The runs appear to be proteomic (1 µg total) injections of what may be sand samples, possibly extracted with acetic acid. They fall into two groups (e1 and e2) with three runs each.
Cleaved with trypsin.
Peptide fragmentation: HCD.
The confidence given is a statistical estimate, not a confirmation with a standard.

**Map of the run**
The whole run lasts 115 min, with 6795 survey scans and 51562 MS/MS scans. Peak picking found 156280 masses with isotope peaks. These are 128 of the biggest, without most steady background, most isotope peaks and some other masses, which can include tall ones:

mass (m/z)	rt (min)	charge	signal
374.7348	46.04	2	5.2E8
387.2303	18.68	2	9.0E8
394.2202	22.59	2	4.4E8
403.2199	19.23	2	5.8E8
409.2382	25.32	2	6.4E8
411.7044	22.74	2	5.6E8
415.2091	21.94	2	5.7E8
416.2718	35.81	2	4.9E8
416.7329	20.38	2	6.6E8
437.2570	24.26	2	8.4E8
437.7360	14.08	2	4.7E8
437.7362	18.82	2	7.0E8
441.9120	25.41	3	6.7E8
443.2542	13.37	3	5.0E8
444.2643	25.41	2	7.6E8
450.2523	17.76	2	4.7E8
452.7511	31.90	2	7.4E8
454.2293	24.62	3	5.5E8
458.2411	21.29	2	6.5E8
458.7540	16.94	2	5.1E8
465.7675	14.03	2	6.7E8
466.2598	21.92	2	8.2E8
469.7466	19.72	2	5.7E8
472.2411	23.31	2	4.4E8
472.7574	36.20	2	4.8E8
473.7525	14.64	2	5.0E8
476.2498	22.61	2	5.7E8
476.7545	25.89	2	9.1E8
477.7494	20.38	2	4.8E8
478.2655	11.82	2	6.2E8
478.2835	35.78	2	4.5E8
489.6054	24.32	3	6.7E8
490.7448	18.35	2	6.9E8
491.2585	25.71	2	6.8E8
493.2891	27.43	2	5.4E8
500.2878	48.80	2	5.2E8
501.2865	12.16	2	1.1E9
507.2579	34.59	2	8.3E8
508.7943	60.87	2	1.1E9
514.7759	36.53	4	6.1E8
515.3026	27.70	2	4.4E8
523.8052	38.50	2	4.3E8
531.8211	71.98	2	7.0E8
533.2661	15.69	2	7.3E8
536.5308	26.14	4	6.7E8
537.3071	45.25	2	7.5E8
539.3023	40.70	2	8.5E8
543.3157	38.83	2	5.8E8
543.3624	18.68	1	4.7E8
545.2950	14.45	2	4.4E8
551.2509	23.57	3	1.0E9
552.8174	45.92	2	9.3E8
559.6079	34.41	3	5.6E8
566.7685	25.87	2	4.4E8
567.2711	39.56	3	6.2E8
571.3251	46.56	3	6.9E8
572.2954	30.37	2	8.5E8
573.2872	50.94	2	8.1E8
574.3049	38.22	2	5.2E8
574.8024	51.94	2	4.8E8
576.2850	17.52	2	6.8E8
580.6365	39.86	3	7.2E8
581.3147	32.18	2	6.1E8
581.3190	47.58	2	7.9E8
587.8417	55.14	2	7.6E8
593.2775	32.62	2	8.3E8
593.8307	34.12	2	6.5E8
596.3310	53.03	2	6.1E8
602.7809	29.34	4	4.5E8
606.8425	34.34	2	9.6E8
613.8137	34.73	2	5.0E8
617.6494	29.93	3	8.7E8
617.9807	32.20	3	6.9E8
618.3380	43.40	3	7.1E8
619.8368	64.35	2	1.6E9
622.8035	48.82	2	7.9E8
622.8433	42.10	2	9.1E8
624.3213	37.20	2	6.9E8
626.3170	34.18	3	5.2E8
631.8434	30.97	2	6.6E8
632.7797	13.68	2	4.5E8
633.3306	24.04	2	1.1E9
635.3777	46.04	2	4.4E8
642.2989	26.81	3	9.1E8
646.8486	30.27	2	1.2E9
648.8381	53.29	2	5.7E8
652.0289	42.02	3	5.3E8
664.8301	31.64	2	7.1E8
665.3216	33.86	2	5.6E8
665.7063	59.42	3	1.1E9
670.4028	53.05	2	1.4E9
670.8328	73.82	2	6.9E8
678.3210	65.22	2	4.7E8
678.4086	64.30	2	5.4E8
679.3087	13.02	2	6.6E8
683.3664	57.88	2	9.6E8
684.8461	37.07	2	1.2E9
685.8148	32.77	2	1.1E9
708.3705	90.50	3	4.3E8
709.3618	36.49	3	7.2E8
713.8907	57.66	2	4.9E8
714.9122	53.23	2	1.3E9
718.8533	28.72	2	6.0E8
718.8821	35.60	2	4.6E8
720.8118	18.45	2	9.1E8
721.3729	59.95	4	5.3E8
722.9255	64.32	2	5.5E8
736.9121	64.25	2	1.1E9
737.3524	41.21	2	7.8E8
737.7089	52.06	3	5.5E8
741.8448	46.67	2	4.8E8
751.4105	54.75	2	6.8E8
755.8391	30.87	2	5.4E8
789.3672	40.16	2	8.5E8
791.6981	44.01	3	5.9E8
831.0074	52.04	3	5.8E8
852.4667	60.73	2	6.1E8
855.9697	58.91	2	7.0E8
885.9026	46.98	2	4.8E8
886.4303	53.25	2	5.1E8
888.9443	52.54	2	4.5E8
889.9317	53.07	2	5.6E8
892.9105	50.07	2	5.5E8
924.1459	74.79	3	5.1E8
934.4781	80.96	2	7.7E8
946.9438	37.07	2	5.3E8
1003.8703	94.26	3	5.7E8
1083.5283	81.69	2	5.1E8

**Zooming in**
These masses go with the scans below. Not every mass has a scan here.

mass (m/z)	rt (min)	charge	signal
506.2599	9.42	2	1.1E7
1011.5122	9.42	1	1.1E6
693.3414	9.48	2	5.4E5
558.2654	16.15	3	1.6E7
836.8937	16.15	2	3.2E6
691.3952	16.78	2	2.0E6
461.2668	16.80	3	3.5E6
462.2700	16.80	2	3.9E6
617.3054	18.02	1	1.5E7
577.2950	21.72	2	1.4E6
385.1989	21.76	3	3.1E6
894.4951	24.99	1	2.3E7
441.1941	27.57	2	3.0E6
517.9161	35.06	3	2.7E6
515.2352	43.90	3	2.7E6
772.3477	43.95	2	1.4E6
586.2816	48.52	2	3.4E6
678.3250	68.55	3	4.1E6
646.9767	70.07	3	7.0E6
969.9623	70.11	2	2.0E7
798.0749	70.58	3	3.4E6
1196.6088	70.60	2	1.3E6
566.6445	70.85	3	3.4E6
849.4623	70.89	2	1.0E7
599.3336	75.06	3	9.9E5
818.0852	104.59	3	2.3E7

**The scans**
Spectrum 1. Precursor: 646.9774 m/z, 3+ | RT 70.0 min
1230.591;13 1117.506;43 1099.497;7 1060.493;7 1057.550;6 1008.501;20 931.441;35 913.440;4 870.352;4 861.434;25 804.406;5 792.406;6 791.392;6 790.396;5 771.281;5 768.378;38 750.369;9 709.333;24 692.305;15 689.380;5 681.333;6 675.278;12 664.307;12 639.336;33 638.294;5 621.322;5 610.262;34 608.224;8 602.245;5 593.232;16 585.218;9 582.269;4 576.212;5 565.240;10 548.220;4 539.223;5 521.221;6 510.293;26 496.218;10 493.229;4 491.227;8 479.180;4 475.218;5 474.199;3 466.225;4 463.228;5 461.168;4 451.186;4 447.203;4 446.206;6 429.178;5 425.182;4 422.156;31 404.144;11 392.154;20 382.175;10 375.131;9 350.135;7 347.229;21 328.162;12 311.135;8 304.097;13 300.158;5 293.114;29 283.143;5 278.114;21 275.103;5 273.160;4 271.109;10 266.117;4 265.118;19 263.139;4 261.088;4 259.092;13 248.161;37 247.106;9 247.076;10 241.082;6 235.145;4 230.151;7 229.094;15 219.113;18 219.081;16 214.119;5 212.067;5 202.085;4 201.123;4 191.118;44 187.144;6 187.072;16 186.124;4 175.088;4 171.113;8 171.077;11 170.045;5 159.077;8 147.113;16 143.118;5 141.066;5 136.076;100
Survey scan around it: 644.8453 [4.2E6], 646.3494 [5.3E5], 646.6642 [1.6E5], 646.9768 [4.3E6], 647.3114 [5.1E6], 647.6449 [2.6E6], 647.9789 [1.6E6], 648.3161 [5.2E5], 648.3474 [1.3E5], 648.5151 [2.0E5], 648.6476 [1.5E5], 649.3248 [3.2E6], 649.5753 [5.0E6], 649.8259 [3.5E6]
Sequences that fit:
  AFYNNVLGEYEEYVTK (confidence 99%)
Marked peaks:
136.076 → Imm-Y
143.118 → internal LG-CO
147.113 → y1
159.077 → internal GE-CO
171.113 → internal LG
186.124 → internal NV-CO
187.072 → internal GE
191.118 → a2
201.123 → internal VT
214.119 → internal NV
219.113 → b2
229.094 → internal NN
230.151 → y2-H2O
235.145 → internal YV-CO
241.082 → internal EE-H2O
248.161 → y2
259.092 → internal EE
263.139 → internal YV
265.118 → internal EY-CO
275.103 → internal EY-H2O
278.114 → internal YN
293.114 → internal EY
300.158 → internal LGE
328.162 → internal NNV
347.229 → y3
350.135 → internal GEY
382.175 → b3
392.154 → internal YNN
404.144 → internal EYE-H2O
422.156 → internal EYE
425.182 → internal FYN
466.225 → y7++
479.180 → internal GEYE
491.227 → internal YNNV
493.229 → internal EYVT
496.218 → b4
510.293 → y4
539.223 → internal FYNN
582.269 → a5
585.218 → internal YEEY
593.232 → b5-NH3
610.262 → b5
621.322 → y5-H2O
639.336 → y5
681.333 → a6
692.305 → b6-NH3
709.333 → b6
750.369 → y6-H2O
768.378 → y6
804.406 → b7-H2O
861.434 → b8-H2O
913.440 → y7-H2O
931.441 → y7
1060.493 → y8
1099.497 → y9-H2O
1117.506 → y9
1230.591 → y10

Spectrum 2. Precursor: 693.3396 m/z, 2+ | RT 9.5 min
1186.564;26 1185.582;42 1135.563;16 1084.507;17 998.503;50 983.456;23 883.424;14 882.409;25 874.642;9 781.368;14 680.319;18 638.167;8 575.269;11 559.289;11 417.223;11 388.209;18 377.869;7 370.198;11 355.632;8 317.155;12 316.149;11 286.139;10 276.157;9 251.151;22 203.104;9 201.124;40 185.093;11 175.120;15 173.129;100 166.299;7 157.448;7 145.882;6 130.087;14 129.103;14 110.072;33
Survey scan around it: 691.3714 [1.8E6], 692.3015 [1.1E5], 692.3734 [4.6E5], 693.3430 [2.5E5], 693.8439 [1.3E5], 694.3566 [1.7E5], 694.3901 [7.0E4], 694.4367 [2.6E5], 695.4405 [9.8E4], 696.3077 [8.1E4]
Sequences that fit:
  TVTTTTTSTETSR (confidence 90%)
Marked peaks:
173.129 → a2
175.120 → y1
185.093 → internal TT-H2O
201.124 → b2
203.104 → internal TT
575.269 → y5-H2O
680.319 → y6
781.368 → y7
882.409 → y8
983.456 → y9
1084.507 → y10
1185.582 → y11

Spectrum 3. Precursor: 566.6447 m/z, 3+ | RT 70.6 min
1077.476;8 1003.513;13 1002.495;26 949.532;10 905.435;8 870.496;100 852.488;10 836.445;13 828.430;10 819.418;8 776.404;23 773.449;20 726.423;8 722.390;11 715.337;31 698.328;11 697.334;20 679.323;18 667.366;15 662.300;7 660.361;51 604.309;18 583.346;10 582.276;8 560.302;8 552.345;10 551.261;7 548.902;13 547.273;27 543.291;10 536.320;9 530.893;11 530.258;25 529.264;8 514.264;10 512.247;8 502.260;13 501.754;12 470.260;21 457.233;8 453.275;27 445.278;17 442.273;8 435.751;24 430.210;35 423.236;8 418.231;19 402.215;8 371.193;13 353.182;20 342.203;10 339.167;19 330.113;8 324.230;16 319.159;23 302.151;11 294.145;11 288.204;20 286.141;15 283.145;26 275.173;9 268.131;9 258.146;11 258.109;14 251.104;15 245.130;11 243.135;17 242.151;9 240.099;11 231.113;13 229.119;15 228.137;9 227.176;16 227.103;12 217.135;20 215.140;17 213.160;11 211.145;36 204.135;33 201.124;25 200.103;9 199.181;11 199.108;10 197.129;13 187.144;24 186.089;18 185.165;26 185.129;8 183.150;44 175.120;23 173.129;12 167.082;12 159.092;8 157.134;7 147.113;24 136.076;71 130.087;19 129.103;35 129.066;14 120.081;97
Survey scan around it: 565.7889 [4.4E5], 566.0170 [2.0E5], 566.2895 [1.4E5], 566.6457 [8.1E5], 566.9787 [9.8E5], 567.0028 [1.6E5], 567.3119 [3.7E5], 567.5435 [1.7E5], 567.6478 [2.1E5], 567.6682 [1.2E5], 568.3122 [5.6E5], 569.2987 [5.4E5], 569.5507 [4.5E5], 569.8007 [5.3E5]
Sequences that fit:
  PSTPFGQLPLLEVDGK (confidence 99%)
Marked peaks:
120.081 → Imm-F
129.103 → y1-H2O
130.087 → y1-NH3
147.113 → y1
167.082 → b2-H2O
204.135 → y2
258.146 → a3
268.131 → b3-H2O
286.141 → b3
302.151 → internal PFG
319.159 → y3
324.230 → internal LPL
342.203 → internal LEV
418.231 → y4
430.210 → internal PFGQ
435.751 → y8++
453.275 → internal PLLE
457.233 → internal LEVD
512.247 → b5-H2O
529.264 → y5-H2O
530.258 → b5
543.291 → internal PFGQL
547.273 → y5
660.361 → y6
667.366 → internal PLLEVD
697.334 → b7-H2O
715.337 → b7
773.449 → y7
828.430 → b8
852.488 → y8-H2O
870.496 → y8

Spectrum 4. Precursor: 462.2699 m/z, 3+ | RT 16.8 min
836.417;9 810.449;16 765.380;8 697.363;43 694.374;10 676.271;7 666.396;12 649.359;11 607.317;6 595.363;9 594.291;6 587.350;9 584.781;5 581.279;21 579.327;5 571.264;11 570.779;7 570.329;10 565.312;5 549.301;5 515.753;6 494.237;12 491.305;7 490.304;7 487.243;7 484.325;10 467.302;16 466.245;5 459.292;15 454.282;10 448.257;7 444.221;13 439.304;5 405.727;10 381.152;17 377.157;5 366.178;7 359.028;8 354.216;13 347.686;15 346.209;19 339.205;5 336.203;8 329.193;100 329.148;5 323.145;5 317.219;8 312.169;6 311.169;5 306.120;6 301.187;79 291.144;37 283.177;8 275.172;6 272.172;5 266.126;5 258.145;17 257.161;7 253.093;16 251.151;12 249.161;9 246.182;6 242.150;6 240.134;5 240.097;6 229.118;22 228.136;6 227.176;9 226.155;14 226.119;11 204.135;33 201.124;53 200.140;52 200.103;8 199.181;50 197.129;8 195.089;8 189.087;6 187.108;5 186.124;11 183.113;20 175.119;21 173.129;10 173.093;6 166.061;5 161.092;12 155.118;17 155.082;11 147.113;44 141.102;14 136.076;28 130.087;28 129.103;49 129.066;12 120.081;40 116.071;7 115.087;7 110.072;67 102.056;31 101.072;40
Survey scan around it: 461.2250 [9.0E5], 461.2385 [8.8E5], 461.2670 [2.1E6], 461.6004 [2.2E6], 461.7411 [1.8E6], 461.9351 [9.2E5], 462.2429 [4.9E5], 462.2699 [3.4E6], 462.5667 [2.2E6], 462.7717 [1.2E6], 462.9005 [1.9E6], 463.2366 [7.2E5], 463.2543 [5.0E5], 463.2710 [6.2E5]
Sequences that fit:
  KPQIQAEQLAQK isolated at M+3 (confidence 90%)
Marked peaks:
101.072 → Imm-Q
102.056 → Imm-E
129.103 → y1-H2O
130.087 → y1-NH3
147.113 → y1
226.155 → b2
257.161 → y2-H2O
258.145 → y2-NH3
275.172 → y2
336.203 → b3-H2O
346.209 → y3
354.216 → b3
439.304 → a4
459.292 → y4
467.302 → b4
570.329 → y5-NH3
587.350 → y5
595.363 → b5
649.359 → b6-NH3
666.396 → b6

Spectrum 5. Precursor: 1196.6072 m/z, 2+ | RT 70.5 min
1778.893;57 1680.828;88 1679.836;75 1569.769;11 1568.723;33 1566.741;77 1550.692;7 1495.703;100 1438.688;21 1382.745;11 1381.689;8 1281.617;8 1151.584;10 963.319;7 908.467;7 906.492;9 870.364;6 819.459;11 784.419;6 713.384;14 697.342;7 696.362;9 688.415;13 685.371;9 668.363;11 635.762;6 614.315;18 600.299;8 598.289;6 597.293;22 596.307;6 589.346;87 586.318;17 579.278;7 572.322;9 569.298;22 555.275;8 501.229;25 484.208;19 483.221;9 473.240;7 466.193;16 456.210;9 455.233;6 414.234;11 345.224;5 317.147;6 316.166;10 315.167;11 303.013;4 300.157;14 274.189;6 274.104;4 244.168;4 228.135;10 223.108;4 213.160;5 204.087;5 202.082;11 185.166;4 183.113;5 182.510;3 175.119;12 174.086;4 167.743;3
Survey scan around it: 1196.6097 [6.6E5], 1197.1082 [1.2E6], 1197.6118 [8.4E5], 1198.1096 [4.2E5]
Sequences that fit:
  LGESNIVLAGGTENMSMVPFAVR (confidence 99%)
Marked peaks:
175.119 → y1
185.166 → internal IV-CO
202.082 → internal SN
213.160 → internal IV
228.135 → internal NI
274.104 → internal GES
274.189 → y2
300.157 → b3
315.167 → internal SNI
316.166 → internal PFA
345.224 → y3
414.234 → internal SNIV
473.240 → a5
483.221 → b5-H2O
484.208 → b5-NH3
501.229 → b5
572.322 → y5-NH3
586.318 → a6
589.346 → y5
596.307 → b6-H2O
597.293 → b6-NH3
614.315 → b6
688.415 → y6
696.362 → b7-NH3
713.384 → b7
819.459 → y7
906.492 → y8
1151.584 → y10
1438.688 → y13
1495.703 → y14
1566.741 → y15
1679.836 → y16
1680.828 → y16 13C
1778.893 → y17

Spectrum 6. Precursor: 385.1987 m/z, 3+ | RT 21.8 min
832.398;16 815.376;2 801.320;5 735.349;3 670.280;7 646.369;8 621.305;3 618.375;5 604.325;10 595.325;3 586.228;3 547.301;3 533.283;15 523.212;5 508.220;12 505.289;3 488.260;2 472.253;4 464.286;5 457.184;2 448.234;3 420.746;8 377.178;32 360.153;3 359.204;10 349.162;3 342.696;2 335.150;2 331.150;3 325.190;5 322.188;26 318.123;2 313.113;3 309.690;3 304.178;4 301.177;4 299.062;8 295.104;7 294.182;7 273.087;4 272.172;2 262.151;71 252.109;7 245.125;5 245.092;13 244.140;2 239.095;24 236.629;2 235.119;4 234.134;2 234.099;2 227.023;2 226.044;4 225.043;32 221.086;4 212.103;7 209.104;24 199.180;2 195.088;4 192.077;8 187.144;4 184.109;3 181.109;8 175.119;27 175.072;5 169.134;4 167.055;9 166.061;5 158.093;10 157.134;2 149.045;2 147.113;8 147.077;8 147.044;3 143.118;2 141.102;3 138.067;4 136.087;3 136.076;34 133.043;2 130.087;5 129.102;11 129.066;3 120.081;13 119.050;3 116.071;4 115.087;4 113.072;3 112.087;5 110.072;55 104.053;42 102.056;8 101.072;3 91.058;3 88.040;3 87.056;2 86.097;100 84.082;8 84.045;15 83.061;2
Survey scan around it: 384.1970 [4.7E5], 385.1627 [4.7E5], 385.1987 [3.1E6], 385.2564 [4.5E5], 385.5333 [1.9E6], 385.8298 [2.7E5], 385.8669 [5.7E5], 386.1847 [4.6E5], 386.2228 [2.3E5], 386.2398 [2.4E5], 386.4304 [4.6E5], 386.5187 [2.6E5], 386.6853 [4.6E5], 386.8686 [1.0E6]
Sequences that fit:
  LAHPNLMDSR (confidence 99%)
Marked peaks:
86.097 → Imm-L/I
87.056 → Imm-N
88.040 → Imm-D
104.053 → Imm-M
110.072 → Imm-H
112.087 → Imm-R-NH3
157.134 → a2
158.093 → y1-NH3
175.119 → y1
181.109 → internal AH-CO
184.109 → internal PN-CO
209.104 → internal AH
212.103 → internal PN
235.119 → internal HP
244.140 → y2-H2O
245.125 → y2-NH3
262.151 → y2
304.178 → b3-H2O
322.188 → b3
325.190 → internal PNL
349.162 → internal HPN
360.153 → y3-NH3
377.178 → y3
505.289 → a5
508.220 → y4
533.283 → b5
618.375 → a6
621.305 → y5
646.369 → b6
735.349 → y6
815.376 → y7-NH3
832.398 → y7

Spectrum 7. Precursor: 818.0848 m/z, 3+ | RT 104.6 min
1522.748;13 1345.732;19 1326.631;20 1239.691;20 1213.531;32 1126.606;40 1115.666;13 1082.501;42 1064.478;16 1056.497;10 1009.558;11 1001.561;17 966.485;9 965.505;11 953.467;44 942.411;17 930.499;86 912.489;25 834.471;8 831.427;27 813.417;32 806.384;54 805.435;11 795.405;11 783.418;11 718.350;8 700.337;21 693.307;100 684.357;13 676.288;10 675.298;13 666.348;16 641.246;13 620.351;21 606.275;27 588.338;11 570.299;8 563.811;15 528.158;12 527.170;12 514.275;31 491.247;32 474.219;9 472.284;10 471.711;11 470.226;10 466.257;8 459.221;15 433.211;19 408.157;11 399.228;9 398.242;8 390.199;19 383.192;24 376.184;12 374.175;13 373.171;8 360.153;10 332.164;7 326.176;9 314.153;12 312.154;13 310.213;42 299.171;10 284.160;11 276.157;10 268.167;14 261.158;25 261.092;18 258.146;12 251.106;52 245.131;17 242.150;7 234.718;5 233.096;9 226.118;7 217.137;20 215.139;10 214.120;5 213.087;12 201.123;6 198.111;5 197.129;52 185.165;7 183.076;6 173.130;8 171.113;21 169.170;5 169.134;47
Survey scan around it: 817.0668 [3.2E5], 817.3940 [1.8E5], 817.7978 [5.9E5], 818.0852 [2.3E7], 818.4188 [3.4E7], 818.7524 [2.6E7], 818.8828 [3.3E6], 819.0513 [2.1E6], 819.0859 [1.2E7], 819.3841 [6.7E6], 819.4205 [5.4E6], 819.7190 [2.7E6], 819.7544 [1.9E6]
Sequences that fit:
  FPDVASTIVPVLMEFLSDTNEK (confidence 99%)
Marked peaks:
169.134 → internal VP-CO
171.113 → internal VA
173.130 → internal LS-CO
197.129 → internal VP
201.123 → internal LS
213.087 → internal PD
215.139 → internal TI
217.137 → a2
233.096 → internal ME-CO
245.131 → b2
258.146 → y2-H2O
261.092 → internal ME
261.158 → internal FL
276.157 → y2
310.213 → internal IVP
312.154 → internal PDV
332.164 → a3
360.153 → b3
373.171 → y3-NH3
374.175 → internal LME
383.192 → internal PDVA
390.199 → y3
408.157 → internal MEF
459.221 → b4
470.226 → internal PDVAS
474.219 → y4-NH3
491.247 → y4
570.299 → internal PVLME
606.275 → y5
675.298 → y6-H2O
676.288 → y6-NH3
693.307 → y6
700.337 → b7-H2O
718.350 → b7
806.384 → y7
813.417 → b8-H2O
831.427 → b8
912.489 → b9-H2O
930.499 → b9
953.467 → y8
1064.478 → y9-H2O
1082.501 → y9
1126.606 → b11
1213.531 → y10
1239.691 → b12
1326.631 → y11
1522.748 → y13

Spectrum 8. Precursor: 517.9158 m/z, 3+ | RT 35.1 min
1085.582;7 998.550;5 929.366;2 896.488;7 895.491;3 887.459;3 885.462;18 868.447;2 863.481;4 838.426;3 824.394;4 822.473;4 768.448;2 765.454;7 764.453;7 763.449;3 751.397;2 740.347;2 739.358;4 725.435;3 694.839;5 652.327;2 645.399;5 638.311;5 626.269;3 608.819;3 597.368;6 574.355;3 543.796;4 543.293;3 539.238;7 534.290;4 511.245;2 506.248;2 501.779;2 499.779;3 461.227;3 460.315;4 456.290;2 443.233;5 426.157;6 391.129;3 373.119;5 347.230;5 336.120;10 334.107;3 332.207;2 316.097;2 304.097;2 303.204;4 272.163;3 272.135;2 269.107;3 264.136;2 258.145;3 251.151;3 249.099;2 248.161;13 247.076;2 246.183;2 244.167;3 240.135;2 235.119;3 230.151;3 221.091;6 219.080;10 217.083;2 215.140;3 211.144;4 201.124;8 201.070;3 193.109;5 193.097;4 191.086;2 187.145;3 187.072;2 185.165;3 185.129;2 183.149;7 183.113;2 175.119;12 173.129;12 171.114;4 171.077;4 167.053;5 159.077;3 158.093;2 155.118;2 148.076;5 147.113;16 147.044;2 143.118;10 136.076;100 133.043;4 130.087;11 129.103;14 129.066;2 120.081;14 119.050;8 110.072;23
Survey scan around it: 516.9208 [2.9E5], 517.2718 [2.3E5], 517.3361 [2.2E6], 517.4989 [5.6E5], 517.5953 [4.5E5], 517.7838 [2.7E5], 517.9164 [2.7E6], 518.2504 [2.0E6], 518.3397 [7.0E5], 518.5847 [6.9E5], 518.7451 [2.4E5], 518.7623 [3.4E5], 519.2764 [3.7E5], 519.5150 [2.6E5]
Sequences that fit:
  YGDMSIC[+57.0215]QHLVTK (confidence 99%)
Marked peaks:
110.072 → Imm-H
129.103 → y1-H2O
130.087 → y1-NH3
133.043 → Imm-C(cam)
136.076 → Imm-Y
147.113 → y1
173.129 → internal SI-CO
183.113 → internal SI-H2O
191.086 → internal MS-CO
193.097 → a2
201.070 → internal MS-H2O
201.124 → internal SI
219.080 → internal MS
221.091 → b2
230.151 → y2-H2O
247.076 → internal DM
248.161 → y2
251.151 → internal HL
304.097 → internal GDM
316.097 → internal DMS-H2O
334.107 → internal DMS
336.120 → b3
347.230 → y3
391.129 → internal GDMS
426.157 → internal C[+57.0215]QH
443.233 → y7++
460.315 → y4
499.779 → y8++
534.290 → y9-H2O++
539.238 → internal IC[+57.0215]QH
543.293 → y9++
597.368 → y5
608.819 → y10++
694.839 → y12++
725.435 → y6
885.462 → y7
998.550 → y8
1085.582 → y9

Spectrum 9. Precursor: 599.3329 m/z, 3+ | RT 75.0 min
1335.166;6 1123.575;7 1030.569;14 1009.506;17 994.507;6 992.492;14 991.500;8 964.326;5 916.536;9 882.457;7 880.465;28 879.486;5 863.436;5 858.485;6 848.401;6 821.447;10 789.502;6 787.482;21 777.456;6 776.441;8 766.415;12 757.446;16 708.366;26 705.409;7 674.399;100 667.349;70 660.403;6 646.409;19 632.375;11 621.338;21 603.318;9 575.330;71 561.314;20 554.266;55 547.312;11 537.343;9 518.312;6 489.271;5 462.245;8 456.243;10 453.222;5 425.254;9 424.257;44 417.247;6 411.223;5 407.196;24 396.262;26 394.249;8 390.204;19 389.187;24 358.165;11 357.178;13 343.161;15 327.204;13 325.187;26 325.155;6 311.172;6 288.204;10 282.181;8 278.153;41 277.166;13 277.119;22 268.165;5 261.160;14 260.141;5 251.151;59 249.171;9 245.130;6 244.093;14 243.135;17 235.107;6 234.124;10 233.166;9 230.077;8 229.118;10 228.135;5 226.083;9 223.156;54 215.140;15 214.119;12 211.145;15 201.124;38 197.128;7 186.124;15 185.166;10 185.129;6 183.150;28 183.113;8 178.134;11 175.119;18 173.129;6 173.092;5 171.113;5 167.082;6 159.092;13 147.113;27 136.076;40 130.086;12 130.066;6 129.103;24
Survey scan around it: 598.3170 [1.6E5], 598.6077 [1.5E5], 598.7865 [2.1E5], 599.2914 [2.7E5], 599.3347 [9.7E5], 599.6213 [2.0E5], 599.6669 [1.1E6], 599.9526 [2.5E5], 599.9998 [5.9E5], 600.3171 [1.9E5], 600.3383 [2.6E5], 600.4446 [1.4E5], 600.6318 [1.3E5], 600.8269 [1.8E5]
Sequences that fit:
  HIPIGGVLENVIFEMK (confidence 99%)
Marked peaks:
129.103 → y1-H2O
130.086 → y1-NH3
147.113 → y1
171.113 → internal IG
183.150 → internal IP-CO
186.124 → internal NV-CO
211.145 → internal IP
214.119 → internal NV
215.140 → internal LE-CO
223.156 → a2
226.083 → internal EN-H2O
228.135 → internal IGG
233.166 → internal IF-CO
243.135 → internal LE
244.093 → internal EN
251.151 → b2
260.141 → y2-H2O
261.160 → internal IF
268.165 → internal PIG
277.119 → internal FE
278.153 → y2
325.187 → internal PIGG
327.204 → internal NVI
343.161 → internal ENV
357.178 → internal LEN
389.187 → y3-H2O
390.204 → internal IFE
394.249 → b8++
407.196 → y3
424.257 → internal PIGGV
456.243 → internal VLEN
489.271 → internal VIFE
518.312 → b5
537.343 → internal PIGGVL
554.266 → y4
575.330 → b6
646.409 → a7
667.349 → y5
674.399 → b7
766.415 → y6
787.482 → b8
821.447 → y15-NH3++
863.436 → y7-NH3
880.465 → y7
916.536 → b9
991.500 → y8-H2O
1009.506 → y8
1030.569 → b10

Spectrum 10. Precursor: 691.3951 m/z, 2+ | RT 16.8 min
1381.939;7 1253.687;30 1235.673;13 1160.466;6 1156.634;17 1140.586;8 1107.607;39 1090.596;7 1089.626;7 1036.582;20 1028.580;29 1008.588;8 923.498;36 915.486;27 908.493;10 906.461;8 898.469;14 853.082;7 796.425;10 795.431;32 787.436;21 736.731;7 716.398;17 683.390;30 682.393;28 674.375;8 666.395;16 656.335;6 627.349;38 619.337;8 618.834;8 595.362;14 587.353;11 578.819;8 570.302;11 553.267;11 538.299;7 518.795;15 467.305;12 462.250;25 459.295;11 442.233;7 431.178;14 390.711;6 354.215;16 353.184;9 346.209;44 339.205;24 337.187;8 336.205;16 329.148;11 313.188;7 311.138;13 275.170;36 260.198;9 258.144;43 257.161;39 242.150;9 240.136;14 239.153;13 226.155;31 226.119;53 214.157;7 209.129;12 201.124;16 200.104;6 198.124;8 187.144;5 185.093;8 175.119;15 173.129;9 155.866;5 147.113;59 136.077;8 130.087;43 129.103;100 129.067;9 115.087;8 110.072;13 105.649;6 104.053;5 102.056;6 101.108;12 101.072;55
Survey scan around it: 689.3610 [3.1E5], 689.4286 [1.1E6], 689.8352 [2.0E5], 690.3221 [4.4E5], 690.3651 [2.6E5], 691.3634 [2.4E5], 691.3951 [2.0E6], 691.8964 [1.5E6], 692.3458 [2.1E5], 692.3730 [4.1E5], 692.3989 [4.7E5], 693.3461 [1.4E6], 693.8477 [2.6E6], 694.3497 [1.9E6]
Sequences that fit:
  KPQIQAEQLAQK (confidence 99%)
Marked peaks:
101.072 → Imm-Q
101.108 → a1
102.056 → Imm-E
129.103 → y1-H2O
130.087 → y1-NH3
147.113 → y1
198.124 → internal PQ-CO
200.104 → internal QA
209.129 → b2-NH3
214.157 → internal QI-CO
226.119 → internal PQ
226.155 → b2
242.150 → internal QI
257.161 → y2-H2O
258.144 → y2-NH3
275.170 → y2
311.138 → internal QAE-H2O
313.188 → internal IQA
329.148 → internal QAE
336.205 → b3-H2O
337.187 → b3-NH3
339.205 → internal PQI
346.209 → y3
354.215 → b3
442.233 → internal IQAE
459.295 → y4
462.250 → b8++
467.305 → b4
518.795 → b9++
538.299 → internal PQIQA
570.302 → y10-NH3++
578.819 → y10++
587.353 → y5
595.362 → b5
618.834 → y11-NH3++
619.337 → y11-NH3++ 13C
627.349 → y11++
666.395 → b6
682.393 → prec-H2O++
716.398 → y6
787.436 → y7
795.431 → b7
898.469 → y8-NH3
906.461 → b8-NH3
915.486 → y8
923.498 → b8
1008.588 → a9
1028.580 → y9
1036.582 → b9
1089.626 → b10-H2O
1090.596 → b10-NH3
1107.607 → b10
1156.634 → y10
1235.673 → b11
1253.687 → y11

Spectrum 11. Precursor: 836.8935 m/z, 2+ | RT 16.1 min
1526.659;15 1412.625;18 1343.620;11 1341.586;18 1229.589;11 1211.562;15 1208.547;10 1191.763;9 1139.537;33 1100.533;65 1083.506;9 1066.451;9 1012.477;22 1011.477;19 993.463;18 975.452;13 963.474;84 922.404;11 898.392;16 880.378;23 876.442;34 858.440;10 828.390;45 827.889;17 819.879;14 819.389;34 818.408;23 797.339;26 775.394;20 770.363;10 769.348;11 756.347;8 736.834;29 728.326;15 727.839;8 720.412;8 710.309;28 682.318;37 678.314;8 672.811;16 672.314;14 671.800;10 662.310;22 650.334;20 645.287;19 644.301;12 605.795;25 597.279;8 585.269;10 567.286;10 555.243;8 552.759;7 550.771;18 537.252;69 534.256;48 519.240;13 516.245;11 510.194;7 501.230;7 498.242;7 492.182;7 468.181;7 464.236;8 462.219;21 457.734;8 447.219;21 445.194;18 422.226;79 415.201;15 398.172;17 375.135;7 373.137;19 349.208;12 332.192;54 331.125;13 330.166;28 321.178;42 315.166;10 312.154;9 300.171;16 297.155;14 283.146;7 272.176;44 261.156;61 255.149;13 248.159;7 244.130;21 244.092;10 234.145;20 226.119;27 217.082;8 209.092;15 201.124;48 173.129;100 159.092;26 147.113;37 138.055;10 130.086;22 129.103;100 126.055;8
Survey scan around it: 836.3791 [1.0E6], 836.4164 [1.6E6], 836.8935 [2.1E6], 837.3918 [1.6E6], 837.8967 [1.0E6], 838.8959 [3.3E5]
Sequences that fit:
  SLEDQHSTLQSDANK (confidence 99%)
Marked peaks:
129.103 → y1-H2O
130.086 → y1-NH3
147.113 → y1
173.129 → a2
201.124 → b2
244.092 → internal DQ
244.130 → y2-NH3
261.156 → y2
312.154 → b3-H2O
315.166 → y3-NH3
330.166 → b3
331.125 → internal QSD
332.192 → y3
373.137 → internal EDQ
445.194 → b4
447.219 → y4
468.181 → internal DQHS
510.194 → internal EDQH
516.245 → y5-H2O
534.256 → y5
550.771 → y10++
555.243 → b5-H2O
605.795 → y11-H2O++
644.301 → y6-H2O
645.287 → y6-NH3
662.310 → y6
672.314 → y12++
672.811 → y12++ 13C
682.318 → a6
710.309 → b6
728.326 → y13-NH3++
736.834 → y13++
769.348 → a7
775.394 → y7
797.339 → b7
827.889 → prec-H2O++
858.440 → y8-H2O
876.442 → y8
880.378 → b8-H2O
898.392 → b8
963.474 → y9
993.463 → b9-H2O
1011.477 → b9
1012.477 → b9 13C
1083.506 → y10-NH3
1100.533 → y10
1139.537 → b10
1208.547 → b11-H2O
1211.562 → y11-NH3
1341.586 → b12
1343.620 → y12
1412.625 → b13
1526.659 → b14

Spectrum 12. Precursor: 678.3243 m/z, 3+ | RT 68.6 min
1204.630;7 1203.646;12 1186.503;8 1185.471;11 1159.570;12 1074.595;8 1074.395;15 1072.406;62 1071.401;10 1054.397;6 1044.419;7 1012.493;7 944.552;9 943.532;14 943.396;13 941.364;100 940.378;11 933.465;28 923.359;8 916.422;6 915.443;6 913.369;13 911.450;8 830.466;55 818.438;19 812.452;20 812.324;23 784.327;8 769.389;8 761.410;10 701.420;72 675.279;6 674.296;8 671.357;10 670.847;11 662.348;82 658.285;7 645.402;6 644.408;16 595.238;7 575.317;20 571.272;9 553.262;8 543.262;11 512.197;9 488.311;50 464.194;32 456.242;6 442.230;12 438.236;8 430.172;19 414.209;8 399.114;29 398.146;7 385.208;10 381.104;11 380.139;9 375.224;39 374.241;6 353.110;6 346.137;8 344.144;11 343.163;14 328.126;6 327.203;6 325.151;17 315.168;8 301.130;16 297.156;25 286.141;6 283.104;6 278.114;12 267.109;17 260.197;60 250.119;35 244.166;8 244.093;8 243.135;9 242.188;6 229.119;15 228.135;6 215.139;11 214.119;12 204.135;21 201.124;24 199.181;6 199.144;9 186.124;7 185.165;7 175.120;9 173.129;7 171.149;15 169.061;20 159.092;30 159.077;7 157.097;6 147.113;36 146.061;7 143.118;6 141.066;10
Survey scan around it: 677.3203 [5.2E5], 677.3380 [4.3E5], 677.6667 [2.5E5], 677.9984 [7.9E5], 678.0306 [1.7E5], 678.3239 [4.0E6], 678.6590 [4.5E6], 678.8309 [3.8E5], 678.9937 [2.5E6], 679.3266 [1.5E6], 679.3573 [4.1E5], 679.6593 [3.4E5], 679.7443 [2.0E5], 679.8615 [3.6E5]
Sequences that fit:
  NYWMSTGFLDGVSSGGGIGK (confidence 99%)
Marked peaks:
147.113 → y1
159.092 → Imm-W
186.124 → y2-H2O
204.135 → y2
228.135 → internal GGI
250.119 → a2
278.114 → b2
286.141 → internal LDG
374.241 → y4
385.208 → internal LDGV
464.194 → b3
575.317 → y7
595.238 → b4
662.348 → y8
761.410 → y9
818.438 → y10
933.465 → y11

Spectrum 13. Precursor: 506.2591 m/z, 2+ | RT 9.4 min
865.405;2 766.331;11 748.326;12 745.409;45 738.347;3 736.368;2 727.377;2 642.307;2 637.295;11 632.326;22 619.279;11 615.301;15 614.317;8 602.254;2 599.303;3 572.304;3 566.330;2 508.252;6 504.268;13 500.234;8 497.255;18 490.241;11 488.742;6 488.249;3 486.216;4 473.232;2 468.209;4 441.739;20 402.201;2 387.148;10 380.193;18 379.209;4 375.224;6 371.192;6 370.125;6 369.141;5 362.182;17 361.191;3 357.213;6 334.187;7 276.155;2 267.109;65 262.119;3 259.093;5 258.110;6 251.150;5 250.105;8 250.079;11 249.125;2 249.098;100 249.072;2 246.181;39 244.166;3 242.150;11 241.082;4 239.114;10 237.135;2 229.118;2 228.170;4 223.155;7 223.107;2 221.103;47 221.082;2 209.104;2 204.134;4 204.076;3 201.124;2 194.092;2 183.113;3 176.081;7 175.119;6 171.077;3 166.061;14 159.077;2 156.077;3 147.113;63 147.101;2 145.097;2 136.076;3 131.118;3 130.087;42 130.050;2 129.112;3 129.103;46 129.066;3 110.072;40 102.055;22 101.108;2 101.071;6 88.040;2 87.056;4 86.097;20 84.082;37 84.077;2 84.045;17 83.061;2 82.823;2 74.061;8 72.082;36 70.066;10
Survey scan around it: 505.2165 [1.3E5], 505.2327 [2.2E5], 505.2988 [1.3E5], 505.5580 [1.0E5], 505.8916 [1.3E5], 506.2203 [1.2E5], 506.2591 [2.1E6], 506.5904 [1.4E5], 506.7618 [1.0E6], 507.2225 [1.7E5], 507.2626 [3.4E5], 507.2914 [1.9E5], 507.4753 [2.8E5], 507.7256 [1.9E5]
Sequences that fit:
  EHIQEEVK (confidence 99%)
Marked peaks:
72.082 → Imm-V
84.045 → Imm-E-H2O
84.082 → Imm-K-NH3
86.097 → Imm-L/I
101.071 → Imm-Q
101.108 → Imm-K
102.055 → a1
110.072 → Imm-H
129.103 → y1-H2O
130.087 → y1-NH3
147.113 → y1
201.124 → internal EV-CO
223.155 → internal HI-CO
228.170 → y2-H2O
229.118 → internal EV
239.114 → a2
241.082 → internal EE-H2O
242.150 → internal IQ
246.181 → y2
249.098 → b2-H2O
251.150 → internal HI
258.110 → internal QE
259.093 → internal EE
267.109 → b2
357.213 → y3-H2O
362.182 → b3-H2O
371.192 → internal IQE
375.224 → y3
379.209 → internal HIQ
380.193 → b3
441.739 → y7++
486.216 → internal QEEV
490.241 → b4-H2O
497.255 → prec-H2O++
500.234 → internal IQEE
504.268 → y4
508.252 → b4
614.317 → y5-H2O
615.301 → y5-NH3
619.279 → b5-H2O
632.326 → y5
637.295 → b5
738.347 → a6
745.409 → y6
748.326 → b6-H2O
766.331 → b6
865.405 → b7

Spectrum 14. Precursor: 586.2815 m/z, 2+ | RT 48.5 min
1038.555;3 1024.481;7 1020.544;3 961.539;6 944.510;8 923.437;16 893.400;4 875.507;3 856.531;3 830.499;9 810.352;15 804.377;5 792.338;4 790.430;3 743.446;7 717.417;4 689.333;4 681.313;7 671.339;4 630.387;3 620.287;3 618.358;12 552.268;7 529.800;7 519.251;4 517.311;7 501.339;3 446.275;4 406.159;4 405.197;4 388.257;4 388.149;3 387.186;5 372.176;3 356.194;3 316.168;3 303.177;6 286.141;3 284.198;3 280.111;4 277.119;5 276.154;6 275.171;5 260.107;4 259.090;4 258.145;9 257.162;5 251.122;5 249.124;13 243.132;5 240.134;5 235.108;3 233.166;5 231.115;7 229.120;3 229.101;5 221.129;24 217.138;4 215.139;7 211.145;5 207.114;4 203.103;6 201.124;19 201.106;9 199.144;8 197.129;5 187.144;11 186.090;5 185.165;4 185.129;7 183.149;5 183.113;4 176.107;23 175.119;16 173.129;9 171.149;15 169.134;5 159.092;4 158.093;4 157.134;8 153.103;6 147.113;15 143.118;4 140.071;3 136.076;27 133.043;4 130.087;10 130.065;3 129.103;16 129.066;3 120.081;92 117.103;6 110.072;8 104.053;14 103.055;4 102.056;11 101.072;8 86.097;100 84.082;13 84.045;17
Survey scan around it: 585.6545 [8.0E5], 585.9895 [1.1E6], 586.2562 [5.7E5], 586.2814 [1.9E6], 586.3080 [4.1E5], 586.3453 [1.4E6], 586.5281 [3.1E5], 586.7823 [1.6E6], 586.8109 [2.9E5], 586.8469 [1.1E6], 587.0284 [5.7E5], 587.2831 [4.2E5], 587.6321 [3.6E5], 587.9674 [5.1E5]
Sequences that fit:
  FTIEEFEEK (confidence 99%)
Marked peaks:
84.045 → Imm-E-H2O
84.082 → Imm-K-NH3
86.097 → Imm-L/I
102.056 → Imm-E
120.081 → Imm-F
129.103 → y1-H2O
130.087 → y1-NH3
147.113 → y1
221.129 → a2
231.115 → b2-H2O
249.124 → b2
258.145 → y2-H2O
276.154 → y2
372.176 → internal IEE
387.186 → y3-H2O
388.149 → internal EEF-H2O
405.197 → y3
406.159 → internal EEF
552.268 → y4
620.287 → b5
681.313 → y5
792.338 → y6-H2O
810.352 → y6
923.437 → y7
1024.481 → y8
Likely also present: VVAGGAYVYGTVTAATVR (3+, m/z 585.66): y1 175.119, b2 199.144, y4 446.275, y5 517.311, y6 618.358, y10 1038.555

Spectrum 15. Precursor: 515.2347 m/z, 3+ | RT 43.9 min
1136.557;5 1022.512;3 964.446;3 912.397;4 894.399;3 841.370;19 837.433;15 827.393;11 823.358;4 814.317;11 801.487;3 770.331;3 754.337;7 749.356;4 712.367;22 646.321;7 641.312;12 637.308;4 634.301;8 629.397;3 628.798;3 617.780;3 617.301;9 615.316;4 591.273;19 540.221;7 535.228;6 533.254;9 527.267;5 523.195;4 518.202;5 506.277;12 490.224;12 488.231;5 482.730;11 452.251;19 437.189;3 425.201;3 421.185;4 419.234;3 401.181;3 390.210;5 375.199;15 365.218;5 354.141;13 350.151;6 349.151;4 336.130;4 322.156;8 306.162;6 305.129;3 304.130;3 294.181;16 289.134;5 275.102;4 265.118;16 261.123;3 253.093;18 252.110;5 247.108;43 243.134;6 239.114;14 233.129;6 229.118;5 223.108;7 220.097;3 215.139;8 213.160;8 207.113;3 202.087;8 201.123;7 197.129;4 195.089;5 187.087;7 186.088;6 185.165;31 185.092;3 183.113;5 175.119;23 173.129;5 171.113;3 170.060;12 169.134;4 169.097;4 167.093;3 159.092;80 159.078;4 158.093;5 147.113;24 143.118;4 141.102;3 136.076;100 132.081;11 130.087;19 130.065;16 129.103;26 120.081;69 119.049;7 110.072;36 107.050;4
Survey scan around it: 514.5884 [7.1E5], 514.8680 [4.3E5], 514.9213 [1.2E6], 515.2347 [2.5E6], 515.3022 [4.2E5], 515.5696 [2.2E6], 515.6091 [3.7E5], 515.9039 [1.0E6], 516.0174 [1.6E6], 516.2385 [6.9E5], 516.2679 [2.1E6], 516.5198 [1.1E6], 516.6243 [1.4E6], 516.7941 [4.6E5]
Sequences that fit:
  EYWTHDPYSAFK (confidence 99%)
Marked peaks:
110.072 → Imm-H
120.081 → Imm-F
129.103 → y1-H2O
130.087 → y1-NH3
136.076 → Imm-Y
147.113 → y1
159.078 → internal SA
159.092 → Imm-W
183.113 → y3++
233.129 → internal PY-CO
239.114 → internal TH
253.093 → internal HD
261.123 → internal PY
265.118 → a2
275.102 → b2-H2O
294.181 → y2
336.130 → internal THD-H2O
350.151 → b5-H2O++
354.141 → internal THD
365.218 → y3
452.251 → y4
482.730 → y8++
533.254 → y9++
540.221 → internal WTHD
615.316 → y5
617.780 → y10-NH3++
712.367 → y6
814.317 → b6-H2O
827.393 → y7
964.446 → y8

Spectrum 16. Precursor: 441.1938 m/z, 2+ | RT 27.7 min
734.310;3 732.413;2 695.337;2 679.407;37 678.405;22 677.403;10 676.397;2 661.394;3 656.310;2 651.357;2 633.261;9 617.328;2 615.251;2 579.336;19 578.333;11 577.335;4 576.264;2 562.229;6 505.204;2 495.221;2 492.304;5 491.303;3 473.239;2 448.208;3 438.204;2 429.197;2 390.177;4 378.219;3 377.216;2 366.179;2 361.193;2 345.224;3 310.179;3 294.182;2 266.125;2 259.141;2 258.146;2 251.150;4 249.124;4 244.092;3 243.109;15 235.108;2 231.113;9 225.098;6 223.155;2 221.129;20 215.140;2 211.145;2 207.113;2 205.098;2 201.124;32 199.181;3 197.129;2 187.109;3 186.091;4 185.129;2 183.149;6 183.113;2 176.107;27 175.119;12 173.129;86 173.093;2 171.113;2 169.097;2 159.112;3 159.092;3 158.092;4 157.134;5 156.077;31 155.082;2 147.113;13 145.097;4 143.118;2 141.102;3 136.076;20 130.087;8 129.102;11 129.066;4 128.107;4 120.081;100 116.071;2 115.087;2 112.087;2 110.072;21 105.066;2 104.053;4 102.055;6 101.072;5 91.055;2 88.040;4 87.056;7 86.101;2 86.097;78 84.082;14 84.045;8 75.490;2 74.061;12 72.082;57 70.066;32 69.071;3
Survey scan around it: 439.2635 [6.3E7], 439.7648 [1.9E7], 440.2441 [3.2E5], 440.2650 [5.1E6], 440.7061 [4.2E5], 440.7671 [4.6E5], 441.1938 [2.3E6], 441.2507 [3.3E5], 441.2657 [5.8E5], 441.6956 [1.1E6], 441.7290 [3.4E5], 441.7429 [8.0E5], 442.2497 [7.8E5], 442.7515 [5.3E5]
Sequences that fit:
  FTAGDFSH (confidence 98%)
Marked peaks:
74.061 → Imm-T
88.040 → Imm-D
110.072 → Imm-H
120.081 → Imm-F
156.077 → y1
221.129 → a2
225.098 → y2-H2O
231.113 → b2-H2O
243.109 → y2
244.092 → internal AGD
249.124 → b2
390.177 → y3
505.204 → y4
562.229 → y5
615.251 → y6-H2O
633.261 → y6
734.310 → y7

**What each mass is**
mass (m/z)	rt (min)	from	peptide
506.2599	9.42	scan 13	EHIQEEVK
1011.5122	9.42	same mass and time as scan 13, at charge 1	EHIQEEVK
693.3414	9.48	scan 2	TVTTTTTSTETSR
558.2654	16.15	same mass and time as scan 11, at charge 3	SLEDQHSTLQSDANK
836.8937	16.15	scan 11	SLEDQHSTLQSDANK
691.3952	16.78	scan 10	KPQIQAEQLAQK
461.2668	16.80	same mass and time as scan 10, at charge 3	KPQIQAEQLAQK
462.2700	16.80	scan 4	KPQIQAEQLAQK isolated at M+3
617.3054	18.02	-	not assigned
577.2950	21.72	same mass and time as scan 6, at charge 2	LAHPNLMDSR
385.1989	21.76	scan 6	LAHPNLMDSR
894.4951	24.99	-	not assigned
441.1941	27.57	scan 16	FTAGDFSH
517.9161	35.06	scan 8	YGDMSIC[+57.0215]QHLVTK
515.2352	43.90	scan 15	EYWTHDPYSAFK
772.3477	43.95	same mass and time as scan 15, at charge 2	EYWTHDPYSAFK
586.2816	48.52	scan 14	FTIEEFEEK
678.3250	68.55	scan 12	NYWMSTGFLDGVSSGGGIGK
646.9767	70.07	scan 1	AFYNNVLGEYEEYVTK
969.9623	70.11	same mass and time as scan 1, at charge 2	AFYNNVLGEYEEYVTK
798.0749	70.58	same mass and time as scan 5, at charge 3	LGESNIVLAGGTENMSMVPFAVR
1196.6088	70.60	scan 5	LGESNIVLAGGTENMSMVPFAVR
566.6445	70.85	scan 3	PSTPFGQLPLLEVDGK
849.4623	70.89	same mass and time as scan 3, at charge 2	PSTPFGQLPLLEVDGK
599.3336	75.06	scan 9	HIPIGGVLENVIFEMK
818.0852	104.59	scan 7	FPDVASTIVPVLMEFLSDTNEK